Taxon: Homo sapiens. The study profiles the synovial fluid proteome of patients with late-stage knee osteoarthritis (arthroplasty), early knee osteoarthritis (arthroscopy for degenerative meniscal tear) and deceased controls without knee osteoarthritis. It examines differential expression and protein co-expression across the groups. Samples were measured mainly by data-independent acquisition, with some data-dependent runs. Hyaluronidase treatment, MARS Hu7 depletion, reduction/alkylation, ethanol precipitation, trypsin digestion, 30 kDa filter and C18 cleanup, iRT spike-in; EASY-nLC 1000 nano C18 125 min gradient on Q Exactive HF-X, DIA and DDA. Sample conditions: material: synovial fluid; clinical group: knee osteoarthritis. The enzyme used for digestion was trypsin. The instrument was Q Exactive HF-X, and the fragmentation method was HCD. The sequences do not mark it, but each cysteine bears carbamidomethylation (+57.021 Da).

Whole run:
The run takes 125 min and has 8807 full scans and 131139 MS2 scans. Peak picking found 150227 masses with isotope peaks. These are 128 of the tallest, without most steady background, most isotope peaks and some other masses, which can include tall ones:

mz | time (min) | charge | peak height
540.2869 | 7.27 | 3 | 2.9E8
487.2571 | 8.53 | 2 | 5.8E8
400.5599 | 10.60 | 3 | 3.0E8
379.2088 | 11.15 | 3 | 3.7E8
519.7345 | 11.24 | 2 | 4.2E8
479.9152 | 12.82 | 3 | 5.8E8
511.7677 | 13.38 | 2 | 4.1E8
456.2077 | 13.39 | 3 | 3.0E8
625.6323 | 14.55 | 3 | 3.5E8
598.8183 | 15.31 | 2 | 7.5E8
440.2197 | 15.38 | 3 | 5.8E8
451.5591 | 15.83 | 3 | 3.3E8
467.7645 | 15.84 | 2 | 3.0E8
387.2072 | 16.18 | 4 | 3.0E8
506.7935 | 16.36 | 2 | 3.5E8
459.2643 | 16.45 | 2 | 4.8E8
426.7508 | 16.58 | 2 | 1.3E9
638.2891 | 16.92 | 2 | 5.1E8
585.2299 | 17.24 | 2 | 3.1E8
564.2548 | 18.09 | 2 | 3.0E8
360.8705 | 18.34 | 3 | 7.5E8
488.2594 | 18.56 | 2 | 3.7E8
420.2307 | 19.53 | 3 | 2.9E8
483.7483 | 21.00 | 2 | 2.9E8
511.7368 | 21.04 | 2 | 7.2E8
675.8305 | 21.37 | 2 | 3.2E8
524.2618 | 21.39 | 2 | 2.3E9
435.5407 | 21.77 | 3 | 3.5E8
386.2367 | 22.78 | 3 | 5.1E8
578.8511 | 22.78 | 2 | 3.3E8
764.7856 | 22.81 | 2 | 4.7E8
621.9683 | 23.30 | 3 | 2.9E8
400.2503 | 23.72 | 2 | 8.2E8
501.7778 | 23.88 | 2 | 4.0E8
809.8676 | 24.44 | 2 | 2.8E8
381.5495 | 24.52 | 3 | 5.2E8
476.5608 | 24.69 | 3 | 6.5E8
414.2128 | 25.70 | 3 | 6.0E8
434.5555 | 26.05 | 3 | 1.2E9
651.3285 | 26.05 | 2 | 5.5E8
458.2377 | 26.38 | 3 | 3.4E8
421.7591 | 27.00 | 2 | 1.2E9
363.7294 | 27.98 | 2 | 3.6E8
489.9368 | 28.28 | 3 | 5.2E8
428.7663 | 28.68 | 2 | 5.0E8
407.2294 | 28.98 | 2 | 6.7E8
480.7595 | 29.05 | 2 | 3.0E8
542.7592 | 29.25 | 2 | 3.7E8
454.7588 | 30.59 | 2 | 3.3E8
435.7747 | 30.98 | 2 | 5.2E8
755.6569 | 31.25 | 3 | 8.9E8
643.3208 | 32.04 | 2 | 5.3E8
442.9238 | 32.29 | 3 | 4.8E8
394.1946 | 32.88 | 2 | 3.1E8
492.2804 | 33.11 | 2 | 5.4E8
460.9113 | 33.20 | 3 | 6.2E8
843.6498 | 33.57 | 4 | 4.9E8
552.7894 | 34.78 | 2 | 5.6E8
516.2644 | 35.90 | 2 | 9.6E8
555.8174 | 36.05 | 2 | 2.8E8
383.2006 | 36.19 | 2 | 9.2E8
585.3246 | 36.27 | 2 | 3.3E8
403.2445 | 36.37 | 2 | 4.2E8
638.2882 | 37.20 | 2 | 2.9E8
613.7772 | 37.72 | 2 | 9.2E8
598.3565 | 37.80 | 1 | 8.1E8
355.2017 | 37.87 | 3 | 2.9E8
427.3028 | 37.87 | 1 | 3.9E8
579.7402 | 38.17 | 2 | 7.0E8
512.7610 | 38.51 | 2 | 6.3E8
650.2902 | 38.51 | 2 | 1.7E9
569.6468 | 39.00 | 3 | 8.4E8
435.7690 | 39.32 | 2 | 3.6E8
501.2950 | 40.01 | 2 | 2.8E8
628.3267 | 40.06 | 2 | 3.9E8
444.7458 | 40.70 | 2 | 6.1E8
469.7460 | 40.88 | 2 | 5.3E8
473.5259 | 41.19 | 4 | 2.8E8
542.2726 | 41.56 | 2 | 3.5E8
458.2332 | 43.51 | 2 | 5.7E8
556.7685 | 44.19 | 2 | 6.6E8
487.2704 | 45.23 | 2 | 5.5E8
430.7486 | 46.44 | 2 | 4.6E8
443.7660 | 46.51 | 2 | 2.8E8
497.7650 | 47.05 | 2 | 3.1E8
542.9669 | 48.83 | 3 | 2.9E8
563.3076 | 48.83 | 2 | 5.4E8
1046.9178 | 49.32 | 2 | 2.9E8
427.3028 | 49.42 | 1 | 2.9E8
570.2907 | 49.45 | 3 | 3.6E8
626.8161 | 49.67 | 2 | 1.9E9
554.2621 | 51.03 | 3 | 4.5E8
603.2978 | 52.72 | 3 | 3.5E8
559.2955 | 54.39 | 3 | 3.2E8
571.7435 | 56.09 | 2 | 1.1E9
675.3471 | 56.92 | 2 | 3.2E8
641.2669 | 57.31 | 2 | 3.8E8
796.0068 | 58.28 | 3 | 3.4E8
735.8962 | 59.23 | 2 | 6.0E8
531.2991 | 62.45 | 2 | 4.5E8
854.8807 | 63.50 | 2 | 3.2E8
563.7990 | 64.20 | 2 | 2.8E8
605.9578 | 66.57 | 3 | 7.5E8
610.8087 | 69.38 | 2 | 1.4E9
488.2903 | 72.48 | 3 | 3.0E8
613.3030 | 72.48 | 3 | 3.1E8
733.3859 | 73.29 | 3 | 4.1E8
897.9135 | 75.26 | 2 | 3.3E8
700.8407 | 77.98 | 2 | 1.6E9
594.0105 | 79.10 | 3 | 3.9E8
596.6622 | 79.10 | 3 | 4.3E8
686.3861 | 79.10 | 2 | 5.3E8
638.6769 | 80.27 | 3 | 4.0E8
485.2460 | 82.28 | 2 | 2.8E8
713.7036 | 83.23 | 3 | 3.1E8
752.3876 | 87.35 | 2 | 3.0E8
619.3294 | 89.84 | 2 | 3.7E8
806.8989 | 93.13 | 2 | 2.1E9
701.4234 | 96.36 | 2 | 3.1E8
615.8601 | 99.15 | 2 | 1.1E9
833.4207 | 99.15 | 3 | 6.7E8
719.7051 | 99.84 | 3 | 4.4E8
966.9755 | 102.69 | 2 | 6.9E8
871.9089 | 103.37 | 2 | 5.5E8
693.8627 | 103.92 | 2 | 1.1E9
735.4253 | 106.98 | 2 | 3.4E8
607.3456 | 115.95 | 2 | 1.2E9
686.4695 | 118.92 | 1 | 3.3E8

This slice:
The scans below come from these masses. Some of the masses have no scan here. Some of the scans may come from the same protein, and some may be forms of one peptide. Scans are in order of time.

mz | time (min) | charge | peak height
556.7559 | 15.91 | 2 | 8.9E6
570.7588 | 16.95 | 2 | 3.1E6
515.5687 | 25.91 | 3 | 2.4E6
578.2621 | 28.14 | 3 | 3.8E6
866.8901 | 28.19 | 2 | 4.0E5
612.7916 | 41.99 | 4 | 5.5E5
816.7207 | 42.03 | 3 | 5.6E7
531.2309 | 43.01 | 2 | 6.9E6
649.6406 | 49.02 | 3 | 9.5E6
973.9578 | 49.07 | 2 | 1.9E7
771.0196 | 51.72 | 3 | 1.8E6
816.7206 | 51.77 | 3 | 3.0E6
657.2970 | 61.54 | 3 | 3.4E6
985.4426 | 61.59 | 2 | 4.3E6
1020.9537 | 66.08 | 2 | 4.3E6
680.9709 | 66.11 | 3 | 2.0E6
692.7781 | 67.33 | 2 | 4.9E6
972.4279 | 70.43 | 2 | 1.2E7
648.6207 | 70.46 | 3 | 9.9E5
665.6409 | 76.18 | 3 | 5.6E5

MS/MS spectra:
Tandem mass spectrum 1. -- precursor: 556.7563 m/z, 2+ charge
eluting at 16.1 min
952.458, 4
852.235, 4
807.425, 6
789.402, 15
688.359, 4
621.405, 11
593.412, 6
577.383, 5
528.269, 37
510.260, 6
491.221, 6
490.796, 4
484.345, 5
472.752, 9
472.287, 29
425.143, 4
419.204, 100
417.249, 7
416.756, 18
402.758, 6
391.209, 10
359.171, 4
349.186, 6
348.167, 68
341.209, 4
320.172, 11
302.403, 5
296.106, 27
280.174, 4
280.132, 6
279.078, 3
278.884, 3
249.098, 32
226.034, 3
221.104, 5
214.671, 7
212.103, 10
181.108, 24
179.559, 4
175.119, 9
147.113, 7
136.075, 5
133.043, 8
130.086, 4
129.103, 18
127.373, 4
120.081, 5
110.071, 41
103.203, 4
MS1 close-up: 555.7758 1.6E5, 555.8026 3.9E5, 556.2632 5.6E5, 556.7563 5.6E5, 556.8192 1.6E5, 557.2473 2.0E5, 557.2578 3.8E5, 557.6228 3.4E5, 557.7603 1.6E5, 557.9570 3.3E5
Peak annotations: a1 = 133.043; imm Y = 136.075; y1 = 175.119; a2 = 296.106; b3 = 425.143; y4 = 472.287; y6 = 688.359; y7 = 789.402; y8 = 952.458
What it could be:
* CYTTDPTVR [likely, 80%]
Source protein: Prothrombin (F2, P00734), if the peptide is right

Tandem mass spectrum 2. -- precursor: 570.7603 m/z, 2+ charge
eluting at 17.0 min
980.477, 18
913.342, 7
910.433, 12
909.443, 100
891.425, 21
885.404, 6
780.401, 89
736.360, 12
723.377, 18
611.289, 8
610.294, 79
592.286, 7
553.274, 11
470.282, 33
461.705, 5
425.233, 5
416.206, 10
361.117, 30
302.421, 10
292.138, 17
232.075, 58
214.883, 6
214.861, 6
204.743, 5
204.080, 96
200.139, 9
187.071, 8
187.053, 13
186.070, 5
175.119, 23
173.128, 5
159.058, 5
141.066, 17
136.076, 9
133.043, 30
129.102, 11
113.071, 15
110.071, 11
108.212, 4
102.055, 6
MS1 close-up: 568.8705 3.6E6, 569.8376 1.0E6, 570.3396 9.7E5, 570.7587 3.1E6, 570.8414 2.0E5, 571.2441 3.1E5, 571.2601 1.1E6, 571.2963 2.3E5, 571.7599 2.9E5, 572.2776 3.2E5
Peak annotations: imm E = 102.055; a1 = 133.043; imm Y = 136.076; y1 = 175.119; internal EG = 187.071; a2 = 204.080; b2 = 232.075; b3 = 361.117; y4 = 553.274; y5-H2O = 592.286; y5 = 610.294; y6 = 723.377; y7 = 780.401; y8-H2O = 891.425; y8 = 909.443; y9 = 980.477
What it could be:
* CAEGLGTNYR [near certain, 99%]
Source protein: Prothrombin (F2, P00734)

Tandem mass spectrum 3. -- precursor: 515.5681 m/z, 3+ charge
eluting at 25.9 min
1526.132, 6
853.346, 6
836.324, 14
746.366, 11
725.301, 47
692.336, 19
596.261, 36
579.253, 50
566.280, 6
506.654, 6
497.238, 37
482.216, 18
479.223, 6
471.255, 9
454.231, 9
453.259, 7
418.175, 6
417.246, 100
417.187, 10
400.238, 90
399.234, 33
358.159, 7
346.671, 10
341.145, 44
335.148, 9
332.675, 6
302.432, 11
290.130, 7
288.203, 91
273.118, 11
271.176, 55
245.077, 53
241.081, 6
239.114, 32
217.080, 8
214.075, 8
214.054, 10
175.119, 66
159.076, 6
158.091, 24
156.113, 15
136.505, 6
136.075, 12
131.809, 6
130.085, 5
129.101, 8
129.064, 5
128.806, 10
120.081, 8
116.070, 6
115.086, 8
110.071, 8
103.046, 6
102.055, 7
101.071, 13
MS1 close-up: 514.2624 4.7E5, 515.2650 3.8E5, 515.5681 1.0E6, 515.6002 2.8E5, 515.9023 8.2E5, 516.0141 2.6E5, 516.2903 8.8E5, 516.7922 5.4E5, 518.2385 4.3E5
Peak annotations: imm Q = 101.071; imm E = 102.055; imm H = 110.071; imm F = 120.081; y1-NH3 = 158.091; y1 = 175.119; b2 = 239.114; b6 2+ = 290.130; y2 = 335.148; internal PGAD = 341.145; b7 2+ = 346.671; y6-H2O 2+ = 418.175; internal PGADL = 454.231; y3 = 482.216; b6 = 579.253; y4 = 596.261; b7 = 692.336; y5 = 725.301
What it could be:
* THPGADLQENFCR [near certain, 99%]
Source protein: Prothrombin (F2, P00734)

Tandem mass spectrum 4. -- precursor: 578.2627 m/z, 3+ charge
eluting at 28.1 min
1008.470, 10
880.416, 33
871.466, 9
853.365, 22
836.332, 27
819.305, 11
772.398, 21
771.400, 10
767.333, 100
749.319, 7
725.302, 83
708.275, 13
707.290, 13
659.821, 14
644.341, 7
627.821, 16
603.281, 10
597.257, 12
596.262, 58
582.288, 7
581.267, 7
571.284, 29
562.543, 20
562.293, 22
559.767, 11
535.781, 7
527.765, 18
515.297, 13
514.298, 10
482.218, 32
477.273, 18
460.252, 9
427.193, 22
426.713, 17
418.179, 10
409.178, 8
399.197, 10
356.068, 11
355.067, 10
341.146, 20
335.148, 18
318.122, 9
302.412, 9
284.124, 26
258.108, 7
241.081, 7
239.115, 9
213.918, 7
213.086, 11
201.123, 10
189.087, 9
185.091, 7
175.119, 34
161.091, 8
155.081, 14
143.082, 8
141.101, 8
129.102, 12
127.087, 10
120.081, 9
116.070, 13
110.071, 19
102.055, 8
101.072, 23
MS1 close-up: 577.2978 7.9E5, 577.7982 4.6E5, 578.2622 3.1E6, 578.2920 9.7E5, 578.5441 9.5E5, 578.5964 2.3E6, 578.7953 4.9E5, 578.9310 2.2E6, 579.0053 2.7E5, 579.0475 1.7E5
Compared with scan 3, this peptide measures about 188.08 Da heavier. Recurring here: that scan's y1, y2, y3, y4 and y5. Moved by the same mass: that scan's b2 to 427.193 (b4 here), b6 to 767.333 (b8 here), b7 to 880.416 (b9 here).
Peak annotations: imm Q = 101.072; imm E = 102.055; imm H = 110.071; imm F = 120.081; internal PG-CO = 127.087; internal PG = 155.081; a2 = 161.091; y1 = 175.119; b2 = 189.087; internal TH = 239.115; internal QE = 258.108; y2-NH3 = 318.122; y2 = 335.148; internal PGAD = 341.146; a4 = 399.197; b4-H2O = 409.178; y6-H2O 2+ = 418.179; b4 = 427.193; y3 = 482.218; b6 = 581.267; internal PGADLQ = 582.288; y4 = 596.262; y5-H2O = 707.290; y5-NH3 = 708.275; y5 = 725.302; b8-H2O = 749.319; b8 = 767.333; y6-NH3 = 836.332; y6 = 853.365; b9 = 880.416; b10 = 1008.470
What it could be:
* STTHPGADLQENFCR [near certain, 99%]
Source protein: Prothrombin (F2, P00734)

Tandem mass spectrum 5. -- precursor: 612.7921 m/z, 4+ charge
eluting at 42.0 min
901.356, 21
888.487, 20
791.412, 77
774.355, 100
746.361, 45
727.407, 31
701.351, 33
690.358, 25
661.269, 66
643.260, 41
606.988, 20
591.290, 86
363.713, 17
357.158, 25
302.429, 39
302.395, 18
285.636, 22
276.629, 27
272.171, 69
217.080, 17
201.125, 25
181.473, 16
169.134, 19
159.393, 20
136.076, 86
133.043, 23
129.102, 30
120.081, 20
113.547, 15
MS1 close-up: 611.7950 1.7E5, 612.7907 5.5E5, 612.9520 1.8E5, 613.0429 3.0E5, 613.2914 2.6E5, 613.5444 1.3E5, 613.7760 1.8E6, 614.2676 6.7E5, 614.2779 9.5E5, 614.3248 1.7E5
Peak annotations: imm C(cam) = 133.043; internal SI = 201.125; y2 = 272.171; internal PVC = 357.158; y5 = 591.290; b5-H2O = 643.260; b5 = 661.269; y6 = 690.358; y7-CH4SO = 727.407; a6 = 746.361; b6 = 774.355; y7 = 791.412
What it could be:
* RQECSIPVCGQDQVTVAM[Oxidation]TPR [very likely, 90%]
Source protein: Prothrombin (F2, P00734)

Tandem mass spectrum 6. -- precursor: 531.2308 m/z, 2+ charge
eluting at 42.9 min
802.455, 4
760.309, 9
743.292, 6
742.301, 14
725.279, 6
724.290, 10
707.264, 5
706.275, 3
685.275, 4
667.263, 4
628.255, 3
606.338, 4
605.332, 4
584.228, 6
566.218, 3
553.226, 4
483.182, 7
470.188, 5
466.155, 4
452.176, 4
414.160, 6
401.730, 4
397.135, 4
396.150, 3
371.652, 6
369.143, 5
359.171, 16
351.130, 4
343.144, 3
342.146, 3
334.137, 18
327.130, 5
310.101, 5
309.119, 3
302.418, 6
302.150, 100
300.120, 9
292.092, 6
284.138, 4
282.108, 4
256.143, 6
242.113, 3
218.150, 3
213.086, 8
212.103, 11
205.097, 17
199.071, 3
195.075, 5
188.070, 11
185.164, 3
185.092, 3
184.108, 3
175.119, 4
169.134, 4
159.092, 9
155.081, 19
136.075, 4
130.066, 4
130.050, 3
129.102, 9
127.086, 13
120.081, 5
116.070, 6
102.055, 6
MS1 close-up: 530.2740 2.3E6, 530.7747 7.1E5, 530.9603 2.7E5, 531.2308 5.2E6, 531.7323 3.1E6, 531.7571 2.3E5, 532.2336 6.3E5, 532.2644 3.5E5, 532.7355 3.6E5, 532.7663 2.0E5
Peak annotations: internal GP-CO = 127.086; internal GP = 155.081; imm W = 159.092; a2 = 184.108; internal PD-CO = 185.092; b2-NH3 = 195.075; y1 = 205.097; b2 = 212.103; internal PD = 213.086; internal PDS-H2O = 282.108; y2-H2O = 284.138; internal PDS = 300.120; y2 = 302.150; b3-H2O = 309.119; b3-NH3 = 310.101; b3 = 327.130; y3 = 359.171; b4-H2O = 396.150; b4-NH3 = 397.135; b4 = 414.160; b5-H2O = 483.182; b6-H2O = 584.228; b7-H2O = 685.275; b8-H2O = 742.301; b8 = 760.309
What it could be:
* NPDSSTTGPW [near certain, 99%]
Source protein: Prothrombin (F2, P00734)

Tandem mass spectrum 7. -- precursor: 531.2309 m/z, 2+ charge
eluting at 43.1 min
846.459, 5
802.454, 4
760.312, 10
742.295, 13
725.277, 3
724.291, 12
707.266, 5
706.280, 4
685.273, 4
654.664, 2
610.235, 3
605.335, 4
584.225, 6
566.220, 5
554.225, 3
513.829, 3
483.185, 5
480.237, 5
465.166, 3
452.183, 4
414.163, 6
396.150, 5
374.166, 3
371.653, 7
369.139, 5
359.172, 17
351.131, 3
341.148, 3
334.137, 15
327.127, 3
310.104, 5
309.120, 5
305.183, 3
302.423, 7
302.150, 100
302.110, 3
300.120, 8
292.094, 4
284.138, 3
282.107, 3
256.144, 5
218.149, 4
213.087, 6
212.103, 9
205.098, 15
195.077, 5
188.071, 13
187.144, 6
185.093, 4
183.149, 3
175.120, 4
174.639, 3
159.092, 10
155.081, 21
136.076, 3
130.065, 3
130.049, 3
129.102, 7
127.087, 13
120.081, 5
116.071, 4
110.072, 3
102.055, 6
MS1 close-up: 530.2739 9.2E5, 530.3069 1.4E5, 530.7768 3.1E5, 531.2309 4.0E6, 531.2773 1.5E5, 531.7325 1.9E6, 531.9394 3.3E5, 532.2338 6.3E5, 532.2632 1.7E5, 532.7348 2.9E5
The same precursor as scan 6 and at about the same time. Shared peaks include scan 6's b2, b3, b4, b8, y1, y2 and y3.
Peak annotations: internal GP-CO = 127.087; internal GP = 155.081; imm W = 159.092; internal PD-CO = 185.093; b2-NH3 = 195.077; y1 = 205.098; b2 = 212.103; internal PD = 213.087; internal PDS-H2O = 282.107; y2-H2O = 284.138; internal PDS = 300.120; y2 = 302.150; b3-H2O = 309.120; b3-NH3 = 310.104; b3 = 327.127; y3 = 359.172; b4-H2O = 396.150; b4 = 414.163; b5-H2O = 483.185; b7-H2O = 685.273; b8-H2O = 742.295; b8 = 760.312
What it could be:
* NPDSSTTGPW [near certain, 99%]
Source protein: Prothrombin (F2, P00734)

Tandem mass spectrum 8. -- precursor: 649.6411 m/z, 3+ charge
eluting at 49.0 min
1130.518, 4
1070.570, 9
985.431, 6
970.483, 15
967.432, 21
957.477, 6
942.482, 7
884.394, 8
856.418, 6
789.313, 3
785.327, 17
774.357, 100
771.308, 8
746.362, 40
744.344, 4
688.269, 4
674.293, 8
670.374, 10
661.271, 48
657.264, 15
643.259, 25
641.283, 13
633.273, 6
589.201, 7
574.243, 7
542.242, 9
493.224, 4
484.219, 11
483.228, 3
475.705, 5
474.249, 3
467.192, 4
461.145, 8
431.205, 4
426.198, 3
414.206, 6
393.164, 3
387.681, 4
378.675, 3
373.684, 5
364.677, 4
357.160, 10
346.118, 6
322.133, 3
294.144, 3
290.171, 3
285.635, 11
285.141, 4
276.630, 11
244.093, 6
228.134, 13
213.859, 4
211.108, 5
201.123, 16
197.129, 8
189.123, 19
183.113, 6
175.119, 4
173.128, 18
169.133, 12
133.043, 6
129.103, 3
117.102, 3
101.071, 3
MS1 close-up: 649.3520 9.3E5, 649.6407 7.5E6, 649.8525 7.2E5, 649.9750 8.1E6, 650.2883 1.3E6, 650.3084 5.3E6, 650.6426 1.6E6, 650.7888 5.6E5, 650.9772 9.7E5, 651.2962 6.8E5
Compared with scan 5, this peptide measures about 501.24 Da lighter. Shared peaks include that scan's b5 and b6. Shifted by that mass: scan 5's y6 to 189.123 (y2 here), y7 to 290.171 (y3 here).
Peak annotations: imm Q = 101.071; imm C(cam) = 133.043; y2 = 189.123; y3 = 290.171; b5-H2O 2+ = 322.133; internal CGQ = 346.118; internal PVC = 357.160; b6-H2O 2+ = 378.675; b6 2+ = 387.681; b3 = 414.206; internal CGQD = 461.145; internal PVCGQ = 542.242; b4 = 574.243; a5 = 633.273; b5-H2O = 643.259; internal PVCGQD = 657.264; b5 = 661.271; a6 = 746.362; b6 = 774.357; a8 = 942.482; b8 = 970.483; b9 = 1130.518
What it could be:
* RQECSIPVCGQDQVTVA [near certain, 99%]
Source protein: Prothrombin (F2, P00734)

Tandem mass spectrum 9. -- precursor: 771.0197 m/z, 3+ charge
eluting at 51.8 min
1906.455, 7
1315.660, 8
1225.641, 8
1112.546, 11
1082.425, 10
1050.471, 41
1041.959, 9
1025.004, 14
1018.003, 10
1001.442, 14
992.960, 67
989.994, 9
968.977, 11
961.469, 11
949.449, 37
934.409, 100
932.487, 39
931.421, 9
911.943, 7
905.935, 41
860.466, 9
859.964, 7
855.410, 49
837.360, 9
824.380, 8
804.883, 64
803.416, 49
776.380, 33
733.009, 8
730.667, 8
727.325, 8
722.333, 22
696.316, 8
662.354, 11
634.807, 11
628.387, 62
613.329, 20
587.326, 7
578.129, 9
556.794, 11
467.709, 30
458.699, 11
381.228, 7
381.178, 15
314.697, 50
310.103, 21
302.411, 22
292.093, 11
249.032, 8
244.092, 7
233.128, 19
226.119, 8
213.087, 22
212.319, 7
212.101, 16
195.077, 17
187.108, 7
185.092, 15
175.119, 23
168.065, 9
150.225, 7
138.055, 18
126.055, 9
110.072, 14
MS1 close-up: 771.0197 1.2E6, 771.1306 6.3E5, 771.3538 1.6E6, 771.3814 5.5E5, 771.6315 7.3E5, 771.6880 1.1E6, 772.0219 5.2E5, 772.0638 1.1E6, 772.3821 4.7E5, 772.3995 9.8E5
Peak annotations: y1 = 175.119; internal PD-CO = 185.092; b2-NH3 = 195.077; b2 = 212.101; internal PD = 213.087; b3-NH3 = 310.103; y5 2+ = 314.697; y5 = 628.387; y10 2+ = 634.807; y19 3+ = 733.009; y12 2+ = 776.380; y13 2+ = 804.883; y14 2+ = 855.410; y15 2+ = 905.935; y16 2+ = 949.449; y17 2+ = 992.960; y18-NH3 2+ = 1041.959; y18 2+ = 1050.471
What it could be:
* NPDSSTTGPWCYTTDPTVRR [near certain, 99%]
Source protein: Prothrombin (F2, P00734)

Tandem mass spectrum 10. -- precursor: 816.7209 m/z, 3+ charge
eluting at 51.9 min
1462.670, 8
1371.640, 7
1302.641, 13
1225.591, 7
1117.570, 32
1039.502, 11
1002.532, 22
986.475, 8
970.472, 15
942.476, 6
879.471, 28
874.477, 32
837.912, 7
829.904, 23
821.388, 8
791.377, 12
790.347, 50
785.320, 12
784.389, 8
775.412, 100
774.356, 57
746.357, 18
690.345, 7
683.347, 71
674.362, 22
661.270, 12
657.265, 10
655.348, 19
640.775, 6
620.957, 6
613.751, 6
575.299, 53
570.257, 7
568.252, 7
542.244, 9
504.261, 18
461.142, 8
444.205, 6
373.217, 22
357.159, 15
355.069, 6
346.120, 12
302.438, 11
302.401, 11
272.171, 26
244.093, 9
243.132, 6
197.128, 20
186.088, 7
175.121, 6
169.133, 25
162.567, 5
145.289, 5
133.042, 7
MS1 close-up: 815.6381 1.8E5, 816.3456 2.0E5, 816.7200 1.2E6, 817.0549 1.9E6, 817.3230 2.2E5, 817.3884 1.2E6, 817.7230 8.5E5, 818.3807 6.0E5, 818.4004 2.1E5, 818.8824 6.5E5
Same neutral mass as scan 5, at another charge, but 10 min later. A modification may sit on another residue here, which would move the fragments between the two sites. Recurring here: scan 5's b5, b6 and y2.
Peak annotations: imm C(cam) = 133.042; y1 = 175.121; internal GQ = 186.088; internal QD = 244.093; y2 = 272.171; internal CGQ = 346.120; y3 = 373.217; b7 2+ = 444.205; internal CGQD = 461.142; y4 = 504.261; y5 = 575.299; b5 = 661.270; y6 = 674.362; a6 = 746.357; b6 = 774.356; y7 = 775.412; y15 2+ = 837.912; y8 = 874.477; b8 = 986.475; y9 = 1002.532; y10 = 1117.570; y12 = 1302.641; y13 = 1462.670
What it could be:
* RQECSIP[Oxidation]VCGQDQVTVAMTPR [likely, 70%]
Source protein: Prothrombin (F2, P00734), if the peptide is right

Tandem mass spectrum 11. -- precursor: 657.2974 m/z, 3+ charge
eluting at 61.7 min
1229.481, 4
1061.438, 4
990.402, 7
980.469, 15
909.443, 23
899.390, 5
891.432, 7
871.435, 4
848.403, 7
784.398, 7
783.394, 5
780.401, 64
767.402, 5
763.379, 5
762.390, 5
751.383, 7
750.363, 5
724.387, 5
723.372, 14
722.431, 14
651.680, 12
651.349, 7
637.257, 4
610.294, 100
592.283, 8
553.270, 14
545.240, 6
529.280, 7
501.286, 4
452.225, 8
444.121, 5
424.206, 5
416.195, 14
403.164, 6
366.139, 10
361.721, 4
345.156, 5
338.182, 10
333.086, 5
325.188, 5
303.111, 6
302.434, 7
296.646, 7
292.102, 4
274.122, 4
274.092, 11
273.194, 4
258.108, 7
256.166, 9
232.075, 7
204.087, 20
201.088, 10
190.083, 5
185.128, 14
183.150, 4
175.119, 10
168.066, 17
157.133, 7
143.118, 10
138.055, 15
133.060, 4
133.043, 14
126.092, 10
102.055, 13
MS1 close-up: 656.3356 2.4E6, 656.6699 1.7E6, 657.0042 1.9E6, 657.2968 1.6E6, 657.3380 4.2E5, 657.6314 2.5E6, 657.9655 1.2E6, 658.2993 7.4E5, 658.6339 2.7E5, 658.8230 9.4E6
Compared with scan 2, this peptide measures about 829.36 Da heavier. Shared peaks include scan 2's y1, y4, y5, y6, y7 and y8. Shifted by that mass: that scan's b2 to 1061.438 (b10 here).
Peak annotations: imm E = 102.055; imm C(cam) = 133.043; a2 = 157.133; y1 = 175.119; b2 = 185.128; internal AE = 201.088; internal AC = 232.075; b3 = 256.166; internal AEG = 258.108; internal CL = 274.122; y5-H2O 2+ = 296.646; internal AAC = 303.111; internal GN[Deamidated]C = 333.086; y2 = 338.182; internal ACL = 345.156; internal CLE = 403.164; b4 = 416.195; y3 = 452.225; a5 = 501.286; b5 = 529.280; y4 = 553.270; y5-H2O = 592.283; y5 = 610.294; y6 = 723.372; y7-H2O = 762.390; y7-NH3 = 763.379; y7 = 780.401; y8-H2O = 891.432; y8 = 909.443; b9 = 990.402; b10 = 1061.438; b12-H2O = 1229.481
What it could be:
* LAACLEGN[Deamidated]CAEGLGTNYR [very likely, 95%]
Source protein: Prothrombin (F2, P00734)

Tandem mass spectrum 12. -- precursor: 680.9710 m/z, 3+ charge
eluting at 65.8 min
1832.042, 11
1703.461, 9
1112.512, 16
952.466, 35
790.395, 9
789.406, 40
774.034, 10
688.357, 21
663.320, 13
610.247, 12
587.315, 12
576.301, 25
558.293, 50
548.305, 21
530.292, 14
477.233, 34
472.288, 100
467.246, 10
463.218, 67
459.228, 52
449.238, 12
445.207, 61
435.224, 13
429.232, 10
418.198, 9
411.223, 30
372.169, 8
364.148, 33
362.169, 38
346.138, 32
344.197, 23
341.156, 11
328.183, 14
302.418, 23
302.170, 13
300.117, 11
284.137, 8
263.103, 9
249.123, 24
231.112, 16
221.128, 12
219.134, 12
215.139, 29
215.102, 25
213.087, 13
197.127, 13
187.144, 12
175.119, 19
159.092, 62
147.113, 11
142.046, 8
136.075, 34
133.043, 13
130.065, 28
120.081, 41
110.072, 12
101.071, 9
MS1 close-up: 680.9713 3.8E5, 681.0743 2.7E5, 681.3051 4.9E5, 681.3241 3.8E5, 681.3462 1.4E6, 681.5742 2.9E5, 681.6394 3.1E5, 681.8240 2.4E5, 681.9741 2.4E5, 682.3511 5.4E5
Peak annotations: imm C(cam) = 133.043; imm Y = 136.075; imm W = 159.092; y1 = 175.119; b2 = 213.087; b3 = 300.117; y4 = 472.288; y5 = 587.315; y6 = 688.357; y7 = 789.406; y8 = 952.466; y9 = 1112.512
What it could be:
* PDSSTTGPWCYTTDPTVR [near certain, 99%]
Source protein: Prothrombin (F2, P00734)

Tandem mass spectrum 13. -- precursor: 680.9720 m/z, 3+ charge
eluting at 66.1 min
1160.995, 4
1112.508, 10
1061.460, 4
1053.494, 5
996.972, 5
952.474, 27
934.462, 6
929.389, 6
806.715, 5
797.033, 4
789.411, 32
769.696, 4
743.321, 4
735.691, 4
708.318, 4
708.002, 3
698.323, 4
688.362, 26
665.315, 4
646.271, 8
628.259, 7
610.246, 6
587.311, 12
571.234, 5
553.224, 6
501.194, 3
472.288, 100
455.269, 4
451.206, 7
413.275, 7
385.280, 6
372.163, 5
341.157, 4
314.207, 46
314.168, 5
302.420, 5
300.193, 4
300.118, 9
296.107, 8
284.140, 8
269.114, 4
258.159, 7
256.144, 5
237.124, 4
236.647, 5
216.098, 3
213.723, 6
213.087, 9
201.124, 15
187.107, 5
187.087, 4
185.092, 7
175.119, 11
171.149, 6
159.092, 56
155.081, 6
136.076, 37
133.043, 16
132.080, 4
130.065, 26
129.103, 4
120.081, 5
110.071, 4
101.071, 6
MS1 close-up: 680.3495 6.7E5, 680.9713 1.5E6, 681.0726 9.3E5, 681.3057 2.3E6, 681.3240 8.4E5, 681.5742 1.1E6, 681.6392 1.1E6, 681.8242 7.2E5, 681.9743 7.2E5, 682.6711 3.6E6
The same precursor as scan 12 and at about the same time. Recurring here: scan 12's b3, y1, y4, y5, y6, y7, y8 and y9.
Peak annotations: imm C(cam) = 133.043; imm Y = 136.076; internal GP = 155.081; imm W = 159.092; y1 = 175.119; a2 = 185.092; internal TV = 201.124; b2 = 213.087; y4 2+ = 236.647; internal PW-CO = 256.144; internal PW = 284.140; b3 = 300.118; y4 = 472.288; internal GPWC = 501.194; b6-H2O = 571.234; y5 = 587.311; b7-H2O = 628.259; b7 = 646.271; y6 = 688.362; y11 2+ = 698.323; b8 = 743.321; y7 = 789.411; y8-H2O = 934.462; y8 = 952.474; y9 = 1112.508
What it could be:
* PDSSTTGPWCYTTDPTVR [near certain, 99%]
Source protein: Prothrombin (F2, P00734)

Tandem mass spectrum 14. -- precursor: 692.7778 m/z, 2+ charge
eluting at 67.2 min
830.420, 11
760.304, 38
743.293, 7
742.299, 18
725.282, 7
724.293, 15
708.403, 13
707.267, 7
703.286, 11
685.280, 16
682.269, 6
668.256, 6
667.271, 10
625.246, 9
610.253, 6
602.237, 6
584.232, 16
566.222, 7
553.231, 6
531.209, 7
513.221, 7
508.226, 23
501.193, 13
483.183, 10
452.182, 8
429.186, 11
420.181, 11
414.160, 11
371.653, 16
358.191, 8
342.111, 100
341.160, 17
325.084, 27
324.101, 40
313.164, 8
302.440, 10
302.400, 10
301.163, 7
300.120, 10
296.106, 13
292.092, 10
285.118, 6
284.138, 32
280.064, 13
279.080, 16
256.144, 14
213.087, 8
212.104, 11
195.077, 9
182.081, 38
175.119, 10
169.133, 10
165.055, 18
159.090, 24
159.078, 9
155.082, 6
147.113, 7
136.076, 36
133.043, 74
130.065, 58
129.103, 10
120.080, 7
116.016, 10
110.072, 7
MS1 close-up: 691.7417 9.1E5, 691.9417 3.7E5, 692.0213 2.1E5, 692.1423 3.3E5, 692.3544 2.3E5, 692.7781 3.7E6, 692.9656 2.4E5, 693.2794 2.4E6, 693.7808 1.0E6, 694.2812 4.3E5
Compared with scan 7, the neutral mass is about 323.09 Da heavier. Shared peaks include that scan's b2, b4 and b8. Moved by the same mass: scan 7's y2 to 625.246 (y4 here), y3 to 682.269 (y5 here).
Peak annotations: imm C(cam) = 133.043; imm Y = 136.076; imm W = 159.090; y1 = 182.081; b2-NH3 = 195.077; b2 = 212.104; internal PDS = 300.120; y2-H2O = 324.101; internal GPW = 341.160; y2 = 342.111; b4 = 414.160; b5-H2O = 483.183; b5 = 501.193; b6-H2O = 584.232; b6 = 602.237; y4 = 625.246; y5 = 682.269; b7-H2O = 685.280; b7 = 703.286; b8-H2O = 742.299; b8-NH3 = 743.293; b8 = 760.304
What it could be:
* NPDSSTTGPWCY [near certain, 98%]
Source protein: Prothrombin (F2, P00734)

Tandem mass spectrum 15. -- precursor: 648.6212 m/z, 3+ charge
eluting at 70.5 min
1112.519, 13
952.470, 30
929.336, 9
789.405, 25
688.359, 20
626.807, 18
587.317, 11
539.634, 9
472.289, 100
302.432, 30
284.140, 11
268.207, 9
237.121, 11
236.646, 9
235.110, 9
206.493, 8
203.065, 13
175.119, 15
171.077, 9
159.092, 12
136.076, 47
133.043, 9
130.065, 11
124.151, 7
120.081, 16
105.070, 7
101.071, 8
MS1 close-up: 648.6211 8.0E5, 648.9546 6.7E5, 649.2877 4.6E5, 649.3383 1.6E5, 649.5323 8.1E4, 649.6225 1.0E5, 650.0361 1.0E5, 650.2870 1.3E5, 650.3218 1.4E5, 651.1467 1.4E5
Against scan 12, the neutral mass is about 97.05 Da lighter. The peaks in common include that scan's y1, y4, y5, y6, y7, y8 and y9. Shifted by that mass: that scan's b3 to 203.065 (b2 here).
Peak annotations: imm C(cam) = 133.043; imm Y = 136.076; imm W = 159.092; y1 = 175.119; b2 = 203.065; y4 2+ = 236.646; internal PW = 284.140; y4 = 472.289; y5 = 587.317; y6 = 688.359; y7 = 789.405; y8 = 952.470; y9 = 1112.519
What it could be:
* DSSTTGPWCYTTDPTVR [near certain, 99%]
Source protein: Prothrombin (F2, P00734)

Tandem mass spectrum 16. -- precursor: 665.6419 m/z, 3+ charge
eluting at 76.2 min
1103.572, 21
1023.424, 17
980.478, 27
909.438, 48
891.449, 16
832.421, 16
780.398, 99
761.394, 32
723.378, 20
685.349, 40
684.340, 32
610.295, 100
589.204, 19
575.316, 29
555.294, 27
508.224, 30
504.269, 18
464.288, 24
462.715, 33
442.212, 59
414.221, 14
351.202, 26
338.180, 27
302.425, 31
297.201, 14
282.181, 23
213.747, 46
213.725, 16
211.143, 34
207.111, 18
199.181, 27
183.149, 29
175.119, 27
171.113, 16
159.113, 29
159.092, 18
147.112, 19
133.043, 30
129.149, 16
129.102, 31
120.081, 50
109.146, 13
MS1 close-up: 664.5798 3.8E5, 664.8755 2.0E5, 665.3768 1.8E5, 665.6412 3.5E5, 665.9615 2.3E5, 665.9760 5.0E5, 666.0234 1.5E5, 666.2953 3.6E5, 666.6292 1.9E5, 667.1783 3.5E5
Compared with scan 11, this peptide measures about 25.03 Da heavier. Recurring here: that scan's y1, y2, y5, y6, y7 and y8.
Peak annotations: imm C(cam) = 133.043; internal GL = 171.113; y1 = 175.119; a2 = 183.149; b2 = 211.143; b3 = 282.181; y2 = 338.180; b4 = 442.212; b5 = 555.294; y5 = 610.295; b6 = 684.340; y6 = 723.378; y7 = 780.398; y8 = 909.438; y9 = 980.478
What it could be:
* [Delta:H(2)C(2)]-LAACLEGNCAEGLGTNYR [very likely, 90%]
Source protein: Prothrombin (F2, P00734)

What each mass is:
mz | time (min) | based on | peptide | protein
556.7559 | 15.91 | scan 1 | CYTTDPTVR (uncertain) | F2, if the peptide is right
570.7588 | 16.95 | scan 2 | CAEGLGTNYR | F2
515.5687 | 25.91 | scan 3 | THPGADLQENFCR | F2
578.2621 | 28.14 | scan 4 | STTHPGADLQENFCR | F2
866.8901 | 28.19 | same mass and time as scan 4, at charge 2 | STTHPGADLQENFCR | F2
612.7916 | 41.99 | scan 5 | RQECSIPVCGQDQVTVAM[Oxidation]TPR | F2
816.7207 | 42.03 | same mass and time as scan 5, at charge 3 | RQECSIPVCGQDQVTVAM[Oxidation]TPR | F2
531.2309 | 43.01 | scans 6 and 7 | NPDSSTTGPW | F2
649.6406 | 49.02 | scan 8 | RQECSIPVCGQDQVTVA | F2
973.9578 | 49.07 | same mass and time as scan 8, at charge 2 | RQECSIPVCGQDQVTVA | F2
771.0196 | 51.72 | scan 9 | NPDSSTTGPWCYTTDPTVRR | F2
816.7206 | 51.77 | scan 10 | RQECSIP[Oxidation]VCGQDQVTVAMTPR (uncertain) | F2, if the peptide is right
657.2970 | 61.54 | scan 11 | LAACLEGN[Deamidated]CAEGLGTNYR | F2
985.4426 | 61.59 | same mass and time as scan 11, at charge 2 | LAACLEGN[Deamidated]CAEGLGTNYR | F2
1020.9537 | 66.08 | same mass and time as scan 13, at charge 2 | PDSSTTGPWCYTTDPTVR | F2
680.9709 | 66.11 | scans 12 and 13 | PDSSTTGPWCYTTDPTVR | F2
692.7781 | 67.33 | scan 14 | NPDSSTTGPWCY | F2
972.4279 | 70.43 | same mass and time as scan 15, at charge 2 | DSSTTGPWCYTTDPTVR | F2
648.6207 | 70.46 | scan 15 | DSSTTGPWCYTTDPTVR | F2
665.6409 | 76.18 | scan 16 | [Delta:H(2)C(2)]-LAACLEGNCAEGLGTNYR | F2

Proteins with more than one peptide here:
- Scans 2, 3, 4, 5, 6, 7, 8, 9, 11, 12, 13, 14, 15 and 16: 11 peptides of Prothrombin (F2, P00734). These scans cover residues 100-117 and 144-198 of its 622 residues. Scans 1 and 10 may belong here too.